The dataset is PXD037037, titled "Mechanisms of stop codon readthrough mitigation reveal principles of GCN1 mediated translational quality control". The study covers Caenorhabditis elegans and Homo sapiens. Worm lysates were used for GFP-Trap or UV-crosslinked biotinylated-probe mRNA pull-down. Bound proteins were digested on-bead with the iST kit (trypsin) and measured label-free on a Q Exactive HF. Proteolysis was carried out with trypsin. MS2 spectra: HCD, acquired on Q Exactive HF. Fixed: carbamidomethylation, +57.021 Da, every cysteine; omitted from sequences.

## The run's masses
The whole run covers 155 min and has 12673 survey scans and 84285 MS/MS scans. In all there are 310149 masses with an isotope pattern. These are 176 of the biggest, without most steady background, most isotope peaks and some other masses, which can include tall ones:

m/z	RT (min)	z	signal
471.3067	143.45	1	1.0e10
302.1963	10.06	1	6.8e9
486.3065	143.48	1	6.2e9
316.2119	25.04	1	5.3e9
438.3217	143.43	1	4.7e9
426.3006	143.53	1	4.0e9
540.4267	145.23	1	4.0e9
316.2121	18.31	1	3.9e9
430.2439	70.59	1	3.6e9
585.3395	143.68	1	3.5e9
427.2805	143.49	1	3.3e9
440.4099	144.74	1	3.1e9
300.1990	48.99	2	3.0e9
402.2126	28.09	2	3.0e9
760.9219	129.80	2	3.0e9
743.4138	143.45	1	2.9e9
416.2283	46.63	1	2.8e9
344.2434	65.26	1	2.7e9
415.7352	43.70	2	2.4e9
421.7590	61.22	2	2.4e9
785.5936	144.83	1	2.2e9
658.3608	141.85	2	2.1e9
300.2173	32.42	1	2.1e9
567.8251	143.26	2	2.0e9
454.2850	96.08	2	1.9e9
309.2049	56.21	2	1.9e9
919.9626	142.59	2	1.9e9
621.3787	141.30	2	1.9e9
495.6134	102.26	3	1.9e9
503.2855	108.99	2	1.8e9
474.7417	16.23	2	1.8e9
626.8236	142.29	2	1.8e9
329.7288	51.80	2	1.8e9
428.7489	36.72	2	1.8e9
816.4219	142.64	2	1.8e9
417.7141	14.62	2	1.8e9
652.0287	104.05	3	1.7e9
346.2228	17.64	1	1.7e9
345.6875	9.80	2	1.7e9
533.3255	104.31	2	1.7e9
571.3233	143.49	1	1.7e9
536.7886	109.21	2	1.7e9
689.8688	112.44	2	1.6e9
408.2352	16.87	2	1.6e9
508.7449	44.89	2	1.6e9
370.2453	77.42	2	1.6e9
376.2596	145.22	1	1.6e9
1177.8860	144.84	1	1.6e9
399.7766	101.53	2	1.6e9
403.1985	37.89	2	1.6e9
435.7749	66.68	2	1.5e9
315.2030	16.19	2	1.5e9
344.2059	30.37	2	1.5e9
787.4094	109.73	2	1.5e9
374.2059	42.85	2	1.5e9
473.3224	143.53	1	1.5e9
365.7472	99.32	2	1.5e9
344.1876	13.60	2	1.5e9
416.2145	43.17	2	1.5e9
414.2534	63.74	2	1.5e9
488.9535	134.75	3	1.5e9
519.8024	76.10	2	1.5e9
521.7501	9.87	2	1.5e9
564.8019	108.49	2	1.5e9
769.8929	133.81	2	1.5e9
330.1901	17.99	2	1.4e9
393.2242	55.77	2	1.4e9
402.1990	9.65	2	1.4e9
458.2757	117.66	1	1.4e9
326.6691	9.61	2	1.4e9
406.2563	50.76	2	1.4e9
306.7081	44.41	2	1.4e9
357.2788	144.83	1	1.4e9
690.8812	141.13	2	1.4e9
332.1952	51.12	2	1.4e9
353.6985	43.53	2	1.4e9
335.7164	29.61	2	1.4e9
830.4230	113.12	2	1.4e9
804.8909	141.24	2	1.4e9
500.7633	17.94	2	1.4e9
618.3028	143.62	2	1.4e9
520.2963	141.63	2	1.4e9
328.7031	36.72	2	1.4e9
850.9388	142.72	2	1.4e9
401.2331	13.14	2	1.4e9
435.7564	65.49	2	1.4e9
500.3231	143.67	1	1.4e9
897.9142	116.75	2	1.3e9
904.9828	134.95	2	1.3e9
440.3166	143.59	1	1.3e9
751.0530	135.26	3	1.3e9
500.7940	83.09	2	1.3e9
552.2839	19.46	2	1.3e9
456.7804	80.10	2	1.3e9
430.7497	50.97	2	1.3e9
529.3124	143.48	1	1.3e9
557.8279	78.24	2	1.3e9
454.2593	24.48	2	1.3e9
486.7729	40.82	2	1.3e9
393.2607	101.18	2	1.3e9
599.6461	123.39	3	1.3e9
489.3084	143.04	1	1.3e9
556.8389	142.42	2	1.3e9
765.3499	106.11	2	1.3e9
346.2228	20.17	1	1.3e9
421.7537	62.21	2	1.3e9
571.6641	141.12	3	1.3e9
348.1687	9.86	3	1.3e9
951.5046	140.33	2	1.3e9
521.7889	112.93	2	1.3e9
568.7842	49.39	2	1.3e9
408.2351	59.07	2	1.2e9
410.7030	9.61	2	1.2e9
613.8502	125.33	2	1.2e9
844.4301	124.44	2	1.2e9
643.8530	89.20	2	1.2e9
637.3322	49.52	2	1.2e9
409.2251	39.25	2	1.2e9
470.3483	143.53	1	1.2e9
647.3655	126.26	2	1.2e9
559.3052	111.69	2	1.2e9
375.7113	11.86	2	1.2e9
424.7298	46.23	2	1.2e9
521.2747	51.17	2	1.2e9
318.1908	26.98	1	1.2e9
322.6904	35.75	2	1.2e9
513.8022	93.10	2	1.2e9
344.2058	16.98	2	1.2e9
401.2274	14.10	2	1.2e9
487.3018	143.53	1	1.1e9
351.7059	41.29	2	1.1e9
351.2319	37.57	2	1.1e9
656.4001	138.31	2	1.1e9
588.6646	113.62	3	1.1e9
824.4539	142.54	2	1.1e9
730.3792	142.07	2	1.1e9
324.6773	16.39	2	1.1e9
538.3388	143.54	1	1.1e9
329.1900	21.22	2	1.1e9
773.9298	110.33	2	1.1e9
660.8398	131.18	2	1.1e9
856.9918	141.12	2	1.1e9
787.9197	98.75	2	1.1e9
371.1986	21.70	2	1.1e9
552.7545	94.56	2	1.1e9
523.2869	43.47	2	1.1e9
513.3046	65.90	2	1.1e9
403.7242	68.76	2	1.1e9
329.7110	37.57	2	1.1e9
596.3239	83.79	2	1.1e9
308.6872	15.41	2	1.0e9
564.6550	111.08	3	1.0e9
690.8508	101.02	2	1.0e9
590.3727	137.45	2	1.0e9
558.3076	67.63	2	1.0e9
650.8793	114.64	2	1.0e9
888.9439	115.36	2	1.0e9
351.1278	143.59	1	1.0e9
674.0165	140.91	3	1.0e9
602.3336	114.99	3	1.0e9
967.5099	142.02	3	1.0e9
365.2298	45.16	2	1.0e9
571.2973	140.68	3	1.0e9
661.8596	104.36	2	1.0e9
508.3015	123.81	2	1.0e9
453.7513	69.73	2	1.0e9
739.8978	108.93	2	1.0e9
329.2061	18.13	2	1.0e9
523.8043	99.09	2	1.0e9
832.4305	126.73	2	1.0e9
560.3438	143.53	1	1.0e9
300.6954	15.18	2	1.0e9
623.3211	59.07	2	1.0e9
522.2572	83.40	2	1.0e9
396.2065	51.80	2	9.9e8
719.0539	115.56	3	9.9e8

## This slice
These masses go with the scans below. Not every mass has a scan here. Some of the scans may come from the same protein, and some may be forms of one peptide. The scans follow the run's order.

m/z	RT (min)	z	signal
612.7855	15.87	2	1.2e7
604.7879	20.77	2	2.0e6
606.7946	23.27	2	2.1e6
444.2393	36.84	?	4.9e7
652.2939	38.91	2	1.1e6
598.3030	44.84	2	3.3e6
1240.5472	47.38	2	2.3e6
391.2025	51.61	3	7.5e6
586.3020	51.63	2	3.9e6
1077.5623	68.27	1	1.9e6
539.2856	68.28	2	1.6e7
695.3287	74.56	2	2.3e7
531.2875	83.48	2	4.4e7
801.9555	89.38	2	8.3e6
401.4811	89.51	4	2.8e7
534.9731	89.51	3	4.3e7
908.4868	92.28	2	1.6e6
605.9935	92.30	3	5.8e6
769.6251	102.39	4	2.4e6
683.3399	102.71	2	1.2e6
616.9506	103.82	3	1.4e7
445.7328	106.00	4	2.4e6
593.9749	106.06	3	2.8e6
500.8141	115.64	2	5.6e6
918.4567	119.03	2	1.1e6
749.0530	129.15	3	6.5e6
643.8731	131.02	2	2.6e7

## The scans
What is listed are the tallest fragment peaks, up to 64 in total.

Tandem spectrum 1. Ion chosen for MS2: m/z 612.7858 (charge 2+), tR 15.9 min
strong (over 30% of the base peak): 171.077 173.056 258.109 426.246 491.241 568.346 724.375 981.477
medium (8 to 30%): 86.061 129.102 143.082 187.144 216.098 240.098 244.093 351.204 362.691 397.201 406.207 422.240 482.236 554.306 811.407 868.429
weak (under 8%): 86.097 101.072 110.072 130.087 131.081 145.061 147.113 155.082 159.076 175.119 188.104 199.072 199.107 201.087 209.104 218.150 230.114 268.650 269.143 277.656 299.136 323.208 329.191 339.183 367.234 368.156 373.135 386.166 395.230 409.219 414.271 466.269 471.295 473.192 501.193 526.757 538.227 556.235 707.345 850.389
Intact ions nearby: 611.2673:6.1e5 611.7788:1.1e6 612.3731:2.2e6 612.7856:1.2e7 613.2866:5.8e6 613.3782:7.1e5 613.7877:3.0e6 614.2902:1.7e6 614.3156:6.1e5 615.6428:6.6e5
Interpretation: DGAP(ox)GSP(ox)GQPGPR (75%); alternatively something else (25%)
Fragment assignments: 491.241 is y10²⁺, 724.375 is y7, 173.056 is b2, 981.477 is y10, 258.109 is internal-P(ox)GS, 426.246 is y4, 171.077 is internal-P(ox)G, 868.429 is y9, 362.691 is y7²⁺, 244.093 is b3, 811.407 is y8, 240.098 is internal-P(ox)GS-H2O, 397.201 is y8-H2O²⁺, 406.207 is y8²⁺, 143.082 is internal-P(ox)G-CO, 482.236 is y10-H2O²⁺, 554.306 is y5, 216.098 is a3, 145.061 is a2, 299.136 is internal-P(ox)GQ, 175.119 is y1, 409.219 is y4-NH3, 556.235 is internal-P(ox)GSP(ox)GQ, 101.072 is Imm-Q, 155.082 is internal-PG, 329.191 is y3, 501.193 is b6, 526.757 is y11²⁺, 386.166 is internal-SP(ox)GQ, 201.087 is internal-SP(ox), 707.345 is y7-NH3

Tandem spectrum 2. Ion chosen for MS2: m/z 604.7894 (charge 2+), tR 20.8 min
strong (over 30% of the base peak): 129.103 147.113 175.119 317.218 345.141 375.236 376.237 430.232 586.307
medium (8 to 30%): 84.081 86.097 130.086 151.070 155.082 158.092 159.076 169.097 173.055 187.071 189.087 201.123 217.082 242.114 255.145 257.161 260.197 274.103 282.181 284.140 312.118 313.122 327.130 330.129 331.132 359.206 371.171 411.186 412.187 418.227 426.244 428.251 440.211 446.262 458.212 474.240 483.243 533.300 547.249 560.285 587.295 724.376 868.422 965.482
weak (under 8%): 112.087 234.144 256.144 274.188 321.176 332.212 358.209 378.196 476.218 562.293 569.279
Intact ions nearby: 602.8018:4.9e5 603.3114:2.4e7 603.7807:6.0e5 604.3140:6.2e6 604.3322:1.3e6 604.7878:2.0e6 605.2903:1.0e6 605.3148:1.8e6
Interpretation: DGAPGSP(ox)GQPGPR (65%); alternatively something else (35%)
Fragment assignments: 175.119 is y1, 724.376 is y7, 483.243 is y10²⁺, 474.240 is y10-H2O²⁺, 158.092 is y1-NH3, 868.422 is y9, 173.055 is b2, 426.244 is y4, 255.145 is y2-NH3, 965.482 is y10, 112.087 is Imm-R-NH3

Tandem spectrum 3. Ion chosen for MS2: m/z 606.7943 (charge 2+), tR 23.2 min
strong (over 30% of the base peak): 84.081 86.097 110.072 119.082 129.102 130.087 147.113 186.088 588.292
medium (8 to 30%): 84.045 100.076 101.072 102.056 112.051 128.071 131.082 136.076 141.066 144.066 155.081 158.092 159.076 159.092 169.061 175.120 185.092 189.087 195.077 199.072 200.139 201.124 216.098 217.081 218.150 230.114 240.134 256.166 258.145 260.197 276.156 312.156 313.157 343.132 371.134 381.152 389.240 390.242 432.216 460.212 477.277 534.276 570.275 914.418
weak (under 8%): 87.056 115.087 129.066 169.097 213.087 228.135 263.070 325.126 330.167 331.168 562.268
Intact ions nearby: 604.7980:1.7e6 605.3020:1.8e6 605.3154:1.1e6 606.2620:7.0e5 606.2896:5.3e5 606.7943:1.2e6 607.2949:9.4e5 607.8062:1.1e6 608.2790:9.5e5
Interpretation: ANIGDAHAMGQK (60%); alternatively something else (40%)
Fragment assignments: 147.113 is y1, 86.097 is Imm-L/I, 129.102 is y1-H2O, 186.088 is b2, 84.081 is Imm-K-NH3, 130.087 is y1-NH3, 110.072 is Imm-H, 258.145 is y2-NH3, 914.418 is y9, 101.072 is Imm-Q, 84.045 is Imm-Q-NH3, 158.092 is a2, 169.061 is b2-NH3, 381.152 is internal-GDAH, 534.276 is y5, 562.268 is y11-H2O²⁺, 87.056 is Imm-N

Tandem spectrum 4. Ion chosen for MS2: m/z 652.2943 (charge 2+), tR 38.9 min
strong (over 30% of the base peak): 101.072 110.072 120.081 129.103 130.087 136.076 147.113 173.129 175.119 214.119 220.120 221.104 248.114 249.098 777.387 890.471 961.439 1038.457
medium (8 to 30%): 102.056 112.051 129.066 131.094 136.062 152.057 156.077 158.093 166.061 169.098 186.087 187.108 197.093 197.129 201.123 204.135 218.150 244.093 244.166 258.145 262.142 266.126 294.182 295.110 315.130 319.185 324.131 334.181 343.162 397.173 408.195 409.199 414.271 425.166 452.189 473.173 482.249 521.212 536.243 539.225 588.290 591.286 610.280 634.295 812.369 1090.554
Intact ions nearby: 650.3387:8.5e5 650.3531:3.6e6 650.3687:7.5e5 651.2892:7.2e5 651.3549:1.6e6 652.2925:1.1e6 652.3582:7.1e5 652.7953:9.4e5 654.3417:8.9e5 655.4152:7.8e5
Interpretation: QHPEMDFSNAK (90%)
Fragment assignments: 110.072 is Imm-H, 249.098 is b2-NH3, 147.113 is y1, 129.103 is y1-H2O, 1038.457 is y9, 248.114 is b2-H2O, 130.087 is y1-NH3, 120.081 is Imm-F, 101.072 is a1, 266.126 is b2, 201.123 is y2-NH3, 102.056 is Imm-E, 218.150 is y2, 812.369 is y7, 473.173 is internal-PEMD

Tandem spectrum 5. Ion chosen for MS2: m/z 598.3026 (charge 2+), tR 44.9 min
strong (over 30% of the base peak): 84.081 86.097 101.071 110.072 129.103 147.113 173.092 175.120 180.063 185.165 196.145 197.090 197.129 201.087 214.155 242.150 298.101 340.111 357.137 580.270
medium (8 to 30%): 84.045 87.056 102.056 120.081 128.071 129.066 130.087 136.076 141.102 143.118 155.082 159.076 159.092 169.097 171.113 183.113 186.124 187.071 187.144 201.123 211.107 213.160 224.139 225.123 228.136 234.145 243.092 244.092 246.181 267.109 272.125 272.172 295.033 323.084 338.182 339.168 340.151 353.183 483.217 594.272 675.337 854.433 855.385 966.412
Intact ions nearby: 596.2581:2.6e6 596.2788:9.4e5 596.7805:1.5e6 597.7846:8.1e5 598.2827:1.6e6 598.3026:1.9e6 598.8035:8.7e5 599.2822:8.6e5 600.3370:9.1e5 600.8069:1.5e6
Interpretation: VLQNFSSDASK (99%)
Fragment assignments: 86.097 is Imm-L/I, 147.113 is y1, 129.103 is y1-H2O, 84.081 is Imm-K-NH3, 185.165 is a2, 101.071 is Imm-Q, 130.087 is y1-NH3, 84.045 is Imm-Q-NH3, 120.081 is Imm-F, 855.385 is y8, 87.056 is Imm-N, 594.272 is y6, 213.160 is b2, 483.217 is y9-H2O²⁺, 966.412 is y9-NH3, 234.145 is y2

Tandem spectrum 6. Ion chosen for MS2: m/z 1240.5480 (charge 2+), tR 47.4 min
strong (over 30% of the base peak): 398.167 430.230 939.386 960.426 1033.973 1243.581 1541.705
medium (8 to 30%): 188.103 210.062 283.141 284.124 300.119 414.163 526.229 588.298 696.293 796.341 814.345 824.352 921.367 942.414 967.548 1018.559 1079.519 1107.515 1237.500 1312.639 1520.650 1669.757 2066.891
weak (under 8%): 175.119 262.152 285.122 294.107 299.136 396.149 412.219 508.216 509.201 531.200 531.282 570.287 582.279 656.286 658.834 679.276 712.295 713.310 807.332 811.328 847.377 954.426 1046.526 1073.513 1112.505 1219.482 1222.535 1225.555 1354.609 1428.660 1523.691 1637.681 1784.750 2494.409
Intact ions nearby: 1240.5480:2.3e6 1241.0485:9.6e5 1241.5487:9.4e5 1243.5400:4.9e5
Interpretation: GGP(ox)GEPGQDGAP(ox)GQP(ox)GLP(ox)GSDGTPGEK (70%); alternatively something else (30%)
Fragment assignments: 960.426 is y10, 1243.581 is y13, 1541.705 is y16, 430.230 is y4, 1033.973 is y22²⁺, 939.386 is b11, 398.167 is internal-PGQD, 588.298 is y6, 1237.500 is b14, 526.229 is internal-PGQDGA, 1669.757 is y18, 283.141 is internal-PGQ, 300.119 is internal-P(ox)GE, 921.367 is b11-H2O, 414.163 is b5, 696.293 is b8, 284.124 is internal-GEP, 942.414 is y10-H2O, 1520.650 is b17, 412.219 is y4-H2O, 1225.555 is y13-H2O, 1523.691 is y16-H2O, 396.149 is b5-H2O, 811.328 is b9, 1073.513 is y11, 1428.660 is y15, 847.377 is y9, 1112.505 is y12-H2O, 1354.609 is y14-NH3, 299.136 is internal-P(ox)GQ, 1219.482 is b14-H2O, 679.276 is b8-NH3, 570.287 is y6-H2O, 285.122 is b4, 531.282 is y5

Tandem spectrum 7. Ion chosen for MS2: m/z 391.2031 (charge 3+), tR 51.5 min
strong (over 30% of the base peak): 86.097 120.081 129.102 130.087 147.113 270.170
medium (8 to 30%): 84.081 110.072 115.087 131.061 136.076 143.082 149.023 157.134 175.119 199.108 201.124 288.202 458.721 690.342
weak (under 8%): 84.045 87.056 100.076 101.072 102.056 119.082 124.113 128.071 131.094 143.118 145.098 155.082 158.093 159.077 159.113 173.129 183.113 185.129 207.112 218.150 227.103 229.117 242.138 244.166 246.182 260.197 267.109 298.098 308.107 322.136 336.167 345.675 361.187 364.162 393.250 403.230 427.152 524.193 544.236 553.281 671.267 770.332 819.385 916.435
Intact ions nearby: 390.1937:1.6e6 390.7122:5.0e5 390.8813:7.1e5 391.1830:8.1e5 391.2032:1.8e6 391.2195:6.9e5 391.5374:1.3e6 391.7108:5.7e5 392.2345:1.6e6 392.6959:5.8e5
Interpretation: AAIPEHCFVK (99%)
Fragment assignments: 86.097 is Imm-L/I, 147.113 is y1, 129.102 is y1-H2O, 130.087 is y1-NH3, 120.081 is Imm-F, 84.081 is Imm-K-NH3, 115.087 is a2, 157.134 is internal-AI-CO, 110.072 is Imm-H, 458.721 is y7²⁺, 143.082 is b2, 199.108 is internal-PE-CO, 690.342 is y5, 553.281 is y4, 246.182 is y2, 227.103 is internal-PE, 298.098 is internal-HC, 185.129 is internal-AI, 393.250 is y3, 84.045 is Imm-E-H2O, 819.385 is y6, 916.435 is y7, 102.056 is Imm-E, 364.162 is internal-PEH, 345.675 is y5²⁺, 524.193 is internal-PEHC, 544.236 is internal-HCFV, 770.332 is internal-PEHCFV, 267.109 is internal-EH, 308.107 is internal-CF

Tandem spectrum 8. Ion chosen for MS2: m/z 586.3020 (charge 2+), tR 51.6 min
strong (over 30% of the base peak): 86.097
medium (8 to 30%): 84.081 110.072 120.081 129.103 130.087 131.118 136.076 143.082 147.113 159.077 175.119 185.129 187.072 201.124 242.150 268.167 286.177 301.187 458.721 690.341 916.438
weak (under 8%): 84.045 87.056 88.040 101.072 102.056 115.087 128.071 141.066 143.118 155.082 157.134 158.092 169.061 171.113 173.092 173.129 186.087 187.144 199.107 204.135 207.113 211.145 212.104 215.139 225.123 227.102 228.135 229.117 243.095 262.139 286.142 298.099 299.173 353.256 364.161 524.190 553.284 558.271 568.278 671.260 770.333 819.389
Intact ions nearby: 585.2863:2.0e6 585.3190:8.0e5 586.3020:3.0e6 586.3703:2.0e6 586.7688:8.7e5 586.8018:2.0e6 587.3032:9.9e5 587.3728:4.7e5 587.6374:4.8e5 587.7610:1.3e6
The same neutral mass as scan 7, in a different charge state and at about the same time. The peaks in common include that scan's b2, y1, y4, y5, y6, y7 and y7²⁺.
Interpretation: AAIPEHCFVK (99%)
Fragment assignments: 86.097 is Imm-L/I, 147.113 is y1, 129.103 is y1-H2O, 110.072 is Imm-H, 458.721 is y7²⁺, 916.438 is y7, 130.087 is y1-NH3, 84.081 is Imm-K-NH3, 690.341 is y5, 120.081 is Imm-F, 143.082 is b2, 671.260 is internal-PEHCF, 84.045 is Imm-E-H2O, 115.087 is a2, 553.284 is y4, 770.333 is internal-PEHCFV, 102.056 is Imm-E, 364.161 is internal-PEH, 524.190 is internal-PEHC, 819.389 is y6

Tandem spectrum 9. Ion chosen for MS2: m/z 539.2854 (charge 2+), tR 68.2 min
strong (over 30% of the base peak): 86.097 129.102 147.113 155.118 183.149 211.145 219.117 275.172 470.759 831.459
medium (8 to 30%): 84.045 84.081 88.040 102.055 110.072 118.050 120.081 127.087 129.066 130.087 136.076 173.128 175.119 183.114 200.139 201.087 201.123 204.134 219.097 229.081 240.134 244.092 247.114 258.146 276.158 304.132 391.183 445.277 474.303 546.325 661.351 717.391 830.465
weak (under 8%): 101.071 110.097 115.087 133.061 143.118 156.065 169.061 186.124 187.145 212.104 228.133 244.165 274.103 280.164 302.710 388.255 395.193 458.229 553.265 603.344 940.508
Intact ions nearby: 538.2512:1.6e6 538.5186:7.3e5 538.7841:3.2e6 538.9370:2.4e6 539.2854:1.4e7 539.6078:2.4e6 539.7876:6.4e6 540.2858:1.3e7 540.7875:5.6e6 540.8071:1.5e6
Interpretation: M(ox)VGLDTGLAGK (99%)
Fragment assignments: 219.117 is a2, 86.097 is Imm-L/I, 129.102 is y1-H2O, 831.459 is y9, 275.172 is y3, 147.113 is y1, 204.134 is y2, 84.081 is Imm-K-NH3, 130.087 is y1-NH3, 546.325 is y6, 247.114 is b2, 661.351 is y7, 183.114 is b2-CH4SO, 304.132 is b3, 258.146 is y3-NH3, 240.134 is b3-CH4SO, 445.277 is y5, 88.040 is Imm-D, 186.124 is y2-H2O, 274.103 is internal-DTG, 388.255 is y4

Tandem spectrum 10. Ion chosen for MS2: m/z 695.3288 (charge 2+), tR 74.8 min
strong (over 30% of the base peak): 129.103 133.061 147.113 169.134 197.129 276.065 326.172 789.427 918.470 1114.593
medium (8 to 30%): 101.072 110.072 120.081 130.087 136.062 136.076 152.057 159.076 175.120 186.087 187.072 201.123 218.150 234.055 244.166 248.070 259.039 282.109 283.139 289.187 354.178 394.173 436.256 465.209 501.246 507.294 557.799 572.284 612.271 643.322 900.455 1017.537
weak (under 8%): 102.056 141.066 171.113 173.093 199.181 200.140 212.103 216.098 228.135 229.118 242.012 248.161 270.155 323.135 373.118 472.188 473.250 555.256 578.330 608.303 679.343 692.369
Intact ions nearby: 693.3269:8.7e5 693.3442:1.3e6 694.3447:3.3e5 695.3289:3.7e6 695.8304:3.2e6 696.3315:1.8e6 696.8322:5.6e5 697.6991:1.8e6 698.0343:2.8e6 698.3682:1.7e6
Interpretation: DCPVEPNAAFAAK (99%)
Fragment assignments: 789.427 is y8, 326.172 is internal-PVE, 276.065 is b2, 918.470 is y9, 147.113 is y1, 1114.593 is y11, 129.103 is y1-H2O, 248.070 is a2, 557.799 is y11²⁺, 354.178 is internal-PNAA, 436.256 is y4, 283.139 is internal-PNA, 130.087 is y1-NH3, 120.081 is Imm-F, 289.187 is y3, 900.455 is y9-H2O, 1017.537 is y10, 572.284 is internal-PNAAFA, 218.150 is y2, 507.294 is y5, 501.246 is internal-PNAAF, 201.123 is y2-NH3, 200.140 is y2-H2O, 102.056 is Imm-E, 472.188 is b4, 578.330 is y6, 373.118 is b3, 692.369 is y7, 608.303 is internal-PVEPNA

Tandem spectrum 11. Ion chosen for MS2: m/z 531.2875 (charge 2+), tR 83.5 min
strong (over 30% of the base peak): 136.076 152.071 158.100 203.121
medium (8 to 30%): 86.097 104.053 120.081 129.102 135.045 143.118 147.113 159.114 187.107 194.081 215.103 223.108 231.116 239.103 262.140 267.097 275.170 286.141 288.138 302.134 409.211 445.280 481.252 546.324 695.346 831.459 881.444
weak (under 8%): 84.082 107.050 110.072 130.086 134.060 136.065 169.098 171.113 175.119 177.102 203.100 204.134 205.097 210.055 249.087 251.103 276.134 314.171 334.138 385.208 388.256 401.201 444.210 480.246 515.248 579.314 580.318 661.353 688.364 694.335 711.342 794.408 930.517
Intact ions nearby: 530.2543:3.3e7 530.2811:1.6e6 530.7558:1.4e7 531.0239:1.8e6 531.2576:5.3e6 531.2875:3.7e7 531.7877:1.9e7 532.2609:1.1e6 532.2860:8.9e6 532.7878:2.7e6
Compared with scan 9, the neutral mass is about 16.00 Da lighter. The peaks in common include that scan's y1, y2, y3, y4, y5, y6, y7 and y9. Shifted by that mass: scan 9's b2 to 231.116, b3 to 288.138.
Interpretation: MVGLDTGLAGK (99%)
Fragment assignments: 203.121 is a2, 104.053 is Imm-M, 831.459 is y9, 275.170 is y3, 231.116 is b2, 129.102 is y1-H2O, 147.113 is y1, 86.097 is Imm-L/I, 286.141 is internal-GLD, 288.138 is b3, 187.107 is y2-NH3, 546.324 is y6, 445.280 is y5, 661.353 is y7, 204.134 is y2, 130.086 is y1-NH3, 84.082 is Imm-K-NH3, 930.517 is y10, 385.208 is internal-VGLD, 388.256 is y4

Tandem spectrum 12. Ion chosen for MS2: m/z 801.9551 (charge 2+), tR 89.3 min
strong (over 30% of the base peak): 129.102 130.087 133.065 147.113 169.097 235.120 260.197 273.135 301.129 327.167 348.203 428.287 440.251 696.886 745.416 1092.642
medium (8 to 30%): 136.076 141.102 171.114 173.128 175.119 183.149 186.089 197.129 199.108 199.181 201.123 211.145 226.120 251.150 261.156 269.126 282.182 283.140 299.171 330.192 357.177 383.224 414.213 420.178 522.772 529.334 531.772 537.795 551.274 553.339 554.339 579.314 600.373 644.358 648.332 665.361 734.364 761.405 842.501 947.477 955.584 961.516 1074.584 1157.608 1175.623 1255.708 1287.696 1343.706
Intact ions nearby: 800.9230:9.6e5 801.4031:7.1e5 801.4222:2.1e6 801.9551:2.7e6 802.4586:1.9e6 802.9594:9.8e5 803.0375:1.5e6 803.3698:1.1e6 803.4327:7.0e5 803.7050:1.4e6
Interpretation: IPHYHLLEATPAIK (99%)
Fragment assignments: 428.287 is y4, 147.113 is y1, 129.102 is y1-H2O, 169.097 is internal-PA, 301.129 is internal-HY, 235.120 is internal-PH, 696.886 is y12²⁺, 260.197 is y2, 130.087 is y1-NH3, 745.416 is y13²⁺, 1092.642 is y10, 348.203 is b3, 273.135 is internal-HY-CO, 330.192 is b3-H2O, 955.584 is y9, 842.501 is y8, 1255.708 is y11, 761.405 is b6, 282.182 is internal-PAI, 648.332 is b5, 199.108 is internal-TP, 1074.584 is b9, 579.314 is b10-H2O²⁺, 171.114 is internal-TP-CO, 1157.608 is b10-H2O, 136.076 is Imm-Y, 183.149 is a2, 1343.706 is b12, 141.102 is internal-PA-CO, 211.145 is b2, 1175.623 is b10, 251.150 is internal-HL, 414.213 is internal-YHL, 529.334 is y5, 600.373 is y6, 537.795 is b9²⁺, 551.274 is internal-HYHL

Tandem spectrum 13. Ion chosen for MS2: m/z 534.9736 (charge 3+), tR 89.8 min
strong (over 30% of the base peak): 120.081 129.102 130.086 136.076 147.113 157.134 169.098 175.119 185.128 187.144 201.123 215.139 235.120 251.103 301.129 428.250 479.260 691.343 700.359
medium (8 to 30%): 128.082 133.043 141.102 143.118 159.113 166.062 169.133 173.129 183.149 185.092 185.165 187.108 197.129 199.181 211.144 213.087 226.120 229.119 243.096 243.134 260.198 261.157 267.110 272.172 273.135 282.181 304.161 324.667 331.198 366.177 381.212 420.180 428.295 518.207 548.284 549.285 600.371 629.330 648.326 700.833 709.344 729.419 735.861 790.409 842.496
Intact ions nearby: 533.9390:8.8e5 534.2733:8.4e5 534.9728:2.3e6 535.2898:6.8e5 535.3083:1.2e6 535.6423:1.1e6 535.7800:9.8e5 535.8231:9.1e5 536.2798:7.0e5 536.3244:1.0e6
The same neutral mass as scan 12, in a different charge state and at about the same time. The peaks in common include scan 12's b2, b5, y1, y2, y6 and y8.
Interpretation: IPHYHLLEATPAIK (99%)
Fragment assignments: 147.113 is y1, 129.102 is y1-H2O, 130.086 is y1-NH3, 136.076 is Imm-Y, 648.326 is b5, 729.419 is y7, 260.198 is y2, 324.667 is b5²⁺, 183.149 is a2, 381.212 is b6²⁺, 600.371 is y6, 842.496 is y8, 211.144 is b2, 282.181 is internal-PAI
Apparently also in the isolation window: HEVIPDVLASNPPSK, 3+, precursor 534.96. Ions: 267.110 is b2, 331.198 is y3, 366.177 is b3, 428.250 is y4, 479.260 is b4, 629.330 is y6, 691.343 is b6, 700.359 is y7, 790.409 is b7

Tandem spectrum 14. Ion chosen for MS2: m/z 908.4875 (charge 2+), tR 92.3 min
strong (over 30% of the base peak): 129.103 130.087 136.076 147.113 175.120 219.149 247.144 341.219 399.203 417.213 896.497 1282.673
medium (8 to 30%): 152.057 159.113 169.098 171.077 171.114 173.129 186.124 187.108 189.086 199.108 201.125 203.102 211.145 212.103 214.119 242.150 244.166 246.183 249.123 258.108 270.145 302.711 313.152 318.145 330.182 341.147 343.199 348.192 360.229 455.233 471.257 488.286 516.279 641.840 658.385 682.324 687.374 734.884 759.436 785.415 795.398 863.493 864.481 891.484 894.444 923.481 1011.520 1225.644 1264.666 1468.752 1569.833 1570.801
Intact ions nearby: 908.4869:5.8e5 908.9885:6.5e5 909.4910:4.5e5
Interpretation: VFTSVGTLDHTGIQNVK (99%)
Fragment assignments: 219.149 is a2, 247.144 is b2, 1282.673 is y12, 147.113 is y1, 129.103 is y1-H2O, 417.213 is b4-H2O, 896.497 is y8, 130.087 is y1-NH3, 171.077 is internal-TS-H2O, 658.385 is y6, 759.436 is y7, 249.123 is internal-FT, 348.192 is b3, 1011.520 is y9, 187.108 is internal-SV, 169.098 is internal-SV-H2O, 171.114 is internal-GI, 186.124 is internal-NV-CO, 785.415 is y15²⁺, 488.286 is y4, 641.840 is y12²⁺, 159.113 is internal-SV-CO, 242.150 is internal-IQ, 1570.801 is b15, 1569.833 is y15, 330.182 is b3-H2O, 1468.752 is y14, 189.086 is internal-TS, 360.229 is y3, 1264.666 is y12-H2O, 734.884 is y14²⁺, 214.119 is internal-NV, 516.279 is b5-H2O, 1225.644 is y11, 471.257 is y4-NH3, 343.199 is y3-NH3, 246.183 is y2

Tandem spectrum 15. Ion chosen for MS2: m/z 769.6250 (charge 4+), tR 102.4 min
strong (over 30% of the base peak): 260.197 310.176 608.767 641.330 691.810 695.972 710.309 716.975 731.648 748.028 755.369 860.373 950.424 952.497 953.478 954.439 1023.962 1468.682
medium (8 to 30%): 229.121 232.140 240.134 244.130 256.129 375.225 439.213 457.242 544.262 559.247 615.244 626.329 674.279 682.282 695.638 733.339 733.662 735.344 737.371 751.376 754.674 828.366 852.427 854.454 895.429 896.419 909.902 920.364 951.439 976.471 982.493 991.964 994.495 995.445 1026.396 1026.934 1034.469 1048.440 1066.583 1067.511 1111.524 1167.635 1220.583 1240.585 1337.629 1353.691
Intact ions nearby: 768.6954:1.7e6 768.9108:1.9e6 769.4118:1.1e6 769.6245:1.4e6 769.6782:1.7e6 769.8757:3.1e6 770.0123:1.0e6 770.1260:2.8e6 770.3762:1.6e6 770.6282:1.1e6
Interpretation: AATLDAHSQVLDEQKPMEEQVNPSFYK (90%)
Fragment assignments: 641.330 is y5, 1468.682 is y12, 755.369 is y6, 310.176 is y2, 994.495 is b10, 895.429 is b9, 854.454 is y7, 244.130 is b3, 982.493 is y8, 439.213 is b9-H2O²⁺, 1111.524 is y9, 737.371 is y6-H2O, 457.242 is y3, 976.471 is b10-H2O, 615.244 is internal-PMEEQ, 1240.585 is y10

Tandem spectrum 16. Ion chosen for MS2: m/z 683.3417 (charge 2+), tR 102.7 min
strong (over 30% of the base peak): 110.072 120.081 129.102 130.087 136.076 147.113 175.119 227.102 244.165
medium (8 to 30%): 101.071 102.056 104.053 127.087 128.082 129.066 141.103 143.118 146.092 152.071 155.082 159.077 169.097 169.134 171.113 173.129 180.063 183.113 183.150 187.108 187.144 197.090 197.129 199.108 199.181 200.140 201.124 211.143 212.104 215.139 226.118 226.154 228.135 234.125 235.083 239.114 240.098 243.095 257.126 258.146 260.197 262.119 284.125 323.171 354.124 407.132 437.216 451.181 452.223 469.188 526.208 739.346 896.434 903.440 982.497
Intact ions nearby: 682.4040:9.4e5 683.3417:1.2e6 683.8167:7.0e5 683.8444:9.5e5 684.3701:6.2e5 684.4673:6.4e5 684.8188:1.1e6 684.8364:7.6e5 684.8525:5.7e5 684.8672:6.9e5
Interpretation: no reliable match

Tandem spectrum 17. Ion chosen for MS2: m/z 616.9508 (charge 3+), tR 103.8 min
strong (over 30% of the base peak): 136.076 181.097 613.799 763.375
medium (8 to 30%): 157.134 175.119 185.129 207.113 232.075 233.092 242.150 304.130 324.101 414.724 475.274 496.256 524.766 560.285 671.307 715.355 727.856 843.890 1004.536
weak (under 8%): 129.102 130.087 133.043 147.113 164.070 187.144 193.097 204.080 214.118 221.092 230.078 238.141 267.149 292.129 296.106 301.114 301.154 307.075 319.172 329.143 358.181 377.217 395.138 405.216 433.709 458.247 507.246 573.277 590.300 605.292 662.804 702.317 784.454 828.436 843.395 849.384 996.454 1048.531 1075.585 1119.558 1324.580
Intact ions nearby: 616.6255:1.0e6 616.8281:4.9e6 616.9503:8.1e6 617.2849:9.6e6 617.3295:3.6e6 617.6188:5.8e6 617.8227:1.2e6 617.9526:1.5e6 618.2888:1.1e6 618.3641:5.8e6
Interpretation: YCAIDGGVFFEDGSRR (50%); alternatively YCALDGGVFFEDGSRR (50%)
Fragment assignments for the leading candidate: 136.076 is Imm-Y, 613.799 is y11²⁺, 763.375 is y14²⁺, 175.119 is y1, 157.134 is internal-AI-CO, 671.307 is y12²⁺, 475.274 is y4, 324.101 is b2, 185.129 is internal-AI, 727.856 is y13²⁺, 232.075 is internal-CA, 843.890 is y15²⁺ M+1, 204.080 is internal-CA-CO, 230.078 is internal-DGG, 238.141 is y4²⁺, 996.454 is y8-NH3, 843.395 is y15²⁺, 849.384 is y7-NH3, 395.138 is b3, 296.106 is a2, 458.247 is y4-NH3, 329.143 is internal-DGGV, 214.118 is internal-GGV, 507.246 is y8²⁺, 702.317 is y6-NH3, 1324.580 is y12-NH3, 133.043 is Imm-C(cam), 590.300 is y5, 573.277 is y5-NH3, 433.709 is y7²⁺, 662.804 is y12-NH3²⁺, 605.292 is y11-NH3²⁺

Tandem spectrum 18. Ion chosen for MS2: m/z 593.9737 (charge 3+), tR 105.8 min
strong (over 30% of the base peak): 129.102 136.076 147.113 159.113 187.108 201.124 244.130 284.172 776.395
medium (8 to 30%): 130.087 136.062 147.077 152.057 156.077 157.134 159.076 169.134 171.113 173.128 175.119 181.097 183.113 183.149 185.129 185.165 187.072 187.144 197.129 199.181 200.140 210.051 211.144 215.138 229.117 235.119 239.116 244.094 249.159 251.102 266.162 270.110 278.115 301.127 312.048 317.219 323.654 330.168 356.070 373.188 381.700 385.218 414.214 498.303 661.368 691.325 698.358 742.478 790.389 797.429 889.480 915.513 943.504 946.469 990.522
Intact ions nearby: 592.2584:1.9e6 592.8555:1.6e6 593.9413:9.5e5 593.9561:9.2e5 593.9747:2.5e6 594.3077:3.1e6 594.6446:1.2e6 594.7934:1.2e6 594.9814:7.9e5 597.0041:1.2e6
Interpretation: YLHYNVTLDYLTHK (99%)
Fragment assignments: 136.076 is Imm-Y, 129.102 is y1-H2O, 147.113 is y1, 776.395 is y6, 284.172 is y2, 414.214 is b3, 385.218 is y3, 130.087 is y1-NH3, 691.325 is b5, 889.480 is y7, 266.162 is y2-H2O, 661.368 is y5, 698.358 is b11²⁺, 249.159 is a2, 498.303 is y4, 790.389 is b6, 330.168 is internal-TLD, 990.522 is y8

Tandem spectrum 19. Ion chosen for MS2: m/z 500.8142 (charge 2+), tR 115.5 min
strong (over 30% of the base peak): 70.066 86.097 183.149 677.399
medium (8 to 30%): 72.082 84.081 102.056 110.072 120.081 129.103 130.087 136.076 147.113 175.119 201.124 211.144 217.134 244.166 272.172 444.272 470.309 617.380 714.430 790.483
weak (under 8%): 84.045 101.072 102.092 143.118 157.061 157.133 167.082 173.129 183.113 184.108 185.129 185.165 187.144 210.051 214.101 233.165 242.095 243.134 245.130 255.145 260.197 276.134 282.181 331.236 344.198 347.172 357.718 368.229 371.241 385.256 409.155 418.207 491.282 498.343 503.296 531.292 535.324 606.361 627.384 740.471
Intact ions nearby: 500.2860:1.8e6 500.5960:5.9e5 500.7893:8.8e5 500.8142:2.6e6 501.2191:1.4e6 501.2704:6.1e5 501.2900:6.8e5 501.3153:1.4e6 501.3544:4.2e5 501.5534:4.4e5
Interpretation: IPIAAGFAIK (99%)
Fragment assignments: 86.097 is Imm-L/I, 70.066 is Imm-P, 183.149 is a2, 677.399 is y7, 120.081 is Imm-F, 211.144 is b2, 147.113 is y1, 129.103 is y1-H2O, 130.087 is y1-NH3, 790.483 is y8, 444.272 is y9²⁺, 84.081 is Imm-K-NH3, 606.361 is y6, 260.197 is y2, 282.181 is internal-PIA, 347.172 is internal-AAGF, 331.236 is y3, 185.129 is internal-IA, 535.324 is y5, 157.133 is internal-IA-CO, 276.134 is internal-AGF
Apparently also in the isolation window: QMLELPLR, 2+, precursor 500.29. Ions: 175.119 is y1, 385.256 is y3, 498.343 is y4, 627.384 is y5, 740.471 is y6

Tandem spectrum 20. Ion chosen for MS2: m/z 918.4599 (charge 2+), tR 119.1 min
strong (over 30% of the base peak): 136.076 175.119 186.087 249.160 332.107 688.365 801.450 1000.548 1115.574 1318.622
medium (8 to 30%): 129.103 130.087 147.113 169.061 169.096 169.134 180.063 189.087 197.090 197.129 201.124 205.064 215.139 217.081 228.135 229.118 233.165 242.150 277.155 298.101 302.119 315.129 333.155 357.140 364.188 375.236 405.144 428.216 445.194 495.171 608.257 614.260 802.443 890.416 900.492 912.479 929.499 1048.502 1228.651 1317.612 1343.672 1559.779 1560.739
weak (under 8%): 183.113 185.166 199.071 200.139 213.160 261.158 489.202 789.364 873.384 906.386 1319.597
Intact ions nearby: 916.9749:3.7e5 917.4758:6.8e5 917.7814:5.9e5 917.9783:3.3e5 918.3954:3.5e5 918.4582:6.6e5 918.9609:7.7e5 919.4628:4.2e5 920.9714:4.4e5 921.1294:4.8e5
Interpretation: IYSEDIDAQLPSELSR (99%)
Fragment assignments: 688.365 is y6, 1115.574 is y10, 249.160 is a2, 136.076 is Imm-Y, 1000.548 is y9, 332.107 is internal-SED, 801.450 is y7, 175.119 is y1, 277.155 is b2, 929.499 is y8, 1343.672 is y12, 201.124 is internal-LS, 1228.651 is y11, 375.236 is y3, 495.171 is internal-YSED, 608.257 is b5, 445.194 is internal-SEDI, 364.188 is b3, 315.129 is internal-DAQ, 217.081 is internal-SE, 229.118 is internal-DI, 428.216 is internal-IDAQ, 912.479 is y8-NH3, 189.087 is internal-SE-CO, 242.150 is internal-QL, 183.113 is internal-LS-H2O, 199.071 is internal-SE-H2O

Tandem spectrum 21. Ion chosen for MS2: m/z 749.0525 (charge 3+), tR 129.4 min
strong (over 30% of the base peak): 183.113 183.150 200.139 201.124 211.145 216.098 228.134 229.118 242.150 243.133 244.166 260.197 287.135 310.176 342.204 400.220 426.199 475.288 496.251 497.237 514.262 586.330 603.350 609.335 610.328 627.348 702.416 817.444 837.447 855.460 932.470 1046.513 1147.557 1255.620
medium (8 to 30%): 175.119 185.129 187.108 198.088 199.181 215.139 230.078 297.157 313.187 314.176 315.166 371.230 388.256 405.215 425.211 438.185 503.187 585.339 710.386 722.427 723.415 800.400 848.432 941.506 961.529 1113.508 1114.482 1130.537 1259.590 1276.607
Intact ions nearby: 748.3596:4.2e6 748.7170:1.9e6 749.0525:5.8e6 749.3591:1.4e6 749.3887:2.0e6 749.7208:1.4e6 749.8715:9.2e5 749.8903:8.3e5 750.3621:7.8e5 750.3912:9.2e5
Interpretation: no peptide assigned
Seems to contain ions of: QVSQALIDLETNDDVQSQLK, 3+, precursor 748.72. Ions: 228.134 is b2, 260.197 is y2, 315.166 is b3, 388.256 is y3, 475.288 is y4, 514.262 is b5, 603.350 is y5, 627.348 is b6, 702.416 is y6, 817.444 is y7, 855.460 is b8, 932.470 is y8, 1046.513 is y9, 1147.557 is y10, 1276.607 is y11

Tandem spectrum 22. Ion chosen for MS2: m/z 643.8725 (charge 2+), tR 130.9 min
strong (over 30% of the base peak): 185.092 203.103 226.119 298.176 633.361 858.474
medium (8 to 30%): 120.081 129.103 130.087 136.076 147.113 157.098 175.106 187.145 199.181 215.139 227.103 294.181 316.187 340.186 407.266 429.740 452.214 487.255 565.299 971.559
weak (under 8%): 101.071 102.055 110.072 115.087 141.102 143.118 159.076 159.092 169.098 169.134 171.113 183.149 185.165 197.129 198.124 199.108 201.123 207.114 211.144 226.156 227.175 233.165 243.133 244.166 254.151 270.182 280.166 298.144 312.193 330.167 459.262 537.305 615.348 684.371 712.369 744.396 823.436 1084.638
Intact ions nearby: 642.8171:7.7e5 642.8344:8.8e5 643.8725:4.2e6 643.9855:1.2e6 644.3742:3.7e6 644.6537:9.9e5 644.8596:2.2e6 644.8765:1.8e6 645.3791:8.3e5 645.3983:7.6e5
Interpretation: TTILPQPELFK (99%)
Fragment assignments: 298.176 is b3-H2O, 633.361 is y5, 858.474 is y7, 203.103 is b2, 185.092 is b2-H2O, 226.119 is internal-PQ, 340.186 is internal-PEL, 130.087 is y1-NH3, 316.187 is b3, 175.106 is a2, 429.740 is y7²⁺, 120.081 is Imm-F, 971.559 is y8, 147.113 is y1, 199.181 is internal-IL-CO, 129.103 is y1-H2O, 227.103 is internal-PE, 215.139 is internal-TI, 565.299 is internal-PQPEL, 407.266 is y3, 294.181 is y2, 187.145 is internal-TI-CO, 487.255 is internal-PELF, 452.214 is internal-PQPE, 712.369 is internal-PQPELF, 197.129 is internal-TI-H2O, 744.396 is y6-NH3, 227.175 is internal-IL, 101.071 is Imm-Q, 1084.638 is y9, 102.055 is Imm-E, 183.149 is internal-LP-CO, 198.124 is internal-PQ-CO, 211.144 is internal-LP, 243.133 is internal-EL, 199.108 is internal-PE-CO, 615.348 is y5-H2O

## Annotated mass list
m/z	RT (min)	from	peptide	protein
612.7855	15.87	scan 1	DGAP(ox)GSP(ox)GQPGPR (uncertain)	col-122, if the peptide is right
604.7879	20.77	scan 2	DGAPGSP(ox)GQPGPR (uncertain)	col-122, if the peptide is right
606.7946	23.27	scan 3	ANIGDAHAMGQK (uncertain)	C32F10.8, if the peptide is right
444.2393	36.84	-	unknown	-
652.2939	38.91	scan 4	QHPEMDFSNAK	nud-1
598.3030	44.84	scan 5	VLQNFSSDASK	smc-5
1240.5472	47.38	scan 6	GGP(ox)GEPGQDGAP(ox)GQP(ox)GLP(ox)GSDGTPGEK (uncertain)	col-122, if the peptide is right
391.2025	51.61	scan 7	AAIPEHCFVK	fat-2
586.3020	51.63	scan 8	AAIPEHCFVK	fat-2
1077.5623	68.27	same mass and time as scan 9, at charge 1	M(ox)VGLDTGLAGK	gdh-1
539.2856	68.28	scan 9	M(ox)VGLDTGLAGK	gdh-1
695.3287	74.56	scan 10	DCPVEPNAAFAAK	gdh-1
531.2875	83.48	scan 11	MVGLDTGLAGK	gdh-1
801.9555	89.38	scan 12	IPHYHLLEATPAIK	fat-2
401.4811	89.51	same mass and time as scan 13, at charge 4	IPHYHLLEATPAIK	fat-2
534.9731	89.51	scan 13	IPHYHLLEATPAIK	fat-2
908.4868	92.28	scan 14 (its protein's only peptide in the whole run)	VFTSVGTLDHTGIQNVK	lys-10 (rests on one peptide)
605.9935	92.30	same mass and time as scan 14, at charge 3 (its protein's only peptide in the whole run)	VFTSVGTLDHTGIQNVK	lys-10 (rests on one peptide)
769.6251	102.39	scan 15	AATLDAHSQVLDEQKPMEEQVNPSFYK	gdh-1
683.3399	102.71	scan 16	unknown	-
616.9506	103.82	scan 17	YCAIDGGVFFEDGSRR (I or L uncertain)	col-122
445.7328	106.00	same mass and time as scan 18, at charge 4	YLHYNVTLDYLTHK	fat-2
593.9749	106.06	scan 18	YLHYNVTLDYLTHK	fat-2
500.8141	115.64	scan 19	IPIAAGFAIK	nud-1
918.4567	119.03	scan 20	IYSEDIDAQLPSELSR	smc-5
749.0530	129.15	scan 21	unknown	-
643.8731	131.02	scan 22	TTILPQPELFK	C32F10.8

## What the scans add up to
- Scans 4 and 19: 2 peptides of Nuclear migration protein nudC (nud-1, G5EE74). These scans cover residues 174-183 and 308-318 of its 320 residues.
- Scans 5 and 20: 2 peptides of Structural maintenance of chromosomes protein 5 (smc-5, Q18237). These scans cover residues 423-433 and 509-524 of its 1076 residues.
- Scans 7, 8, 12, 13 and 18: 3 peptides of Delta(12) fatty acid desaturase fat-2 (fat-2, G5EGA5). These scans cover residues 30-39, 305-318 and 343-356 of its 376 residues.
- Scans 9, 10, 11 and 15: 3 peptides of Glutamate dehydrogenase (gdh-1, Q23621). These scans cover residues 19-45, 270-280 and 462-474 of its 536 residues.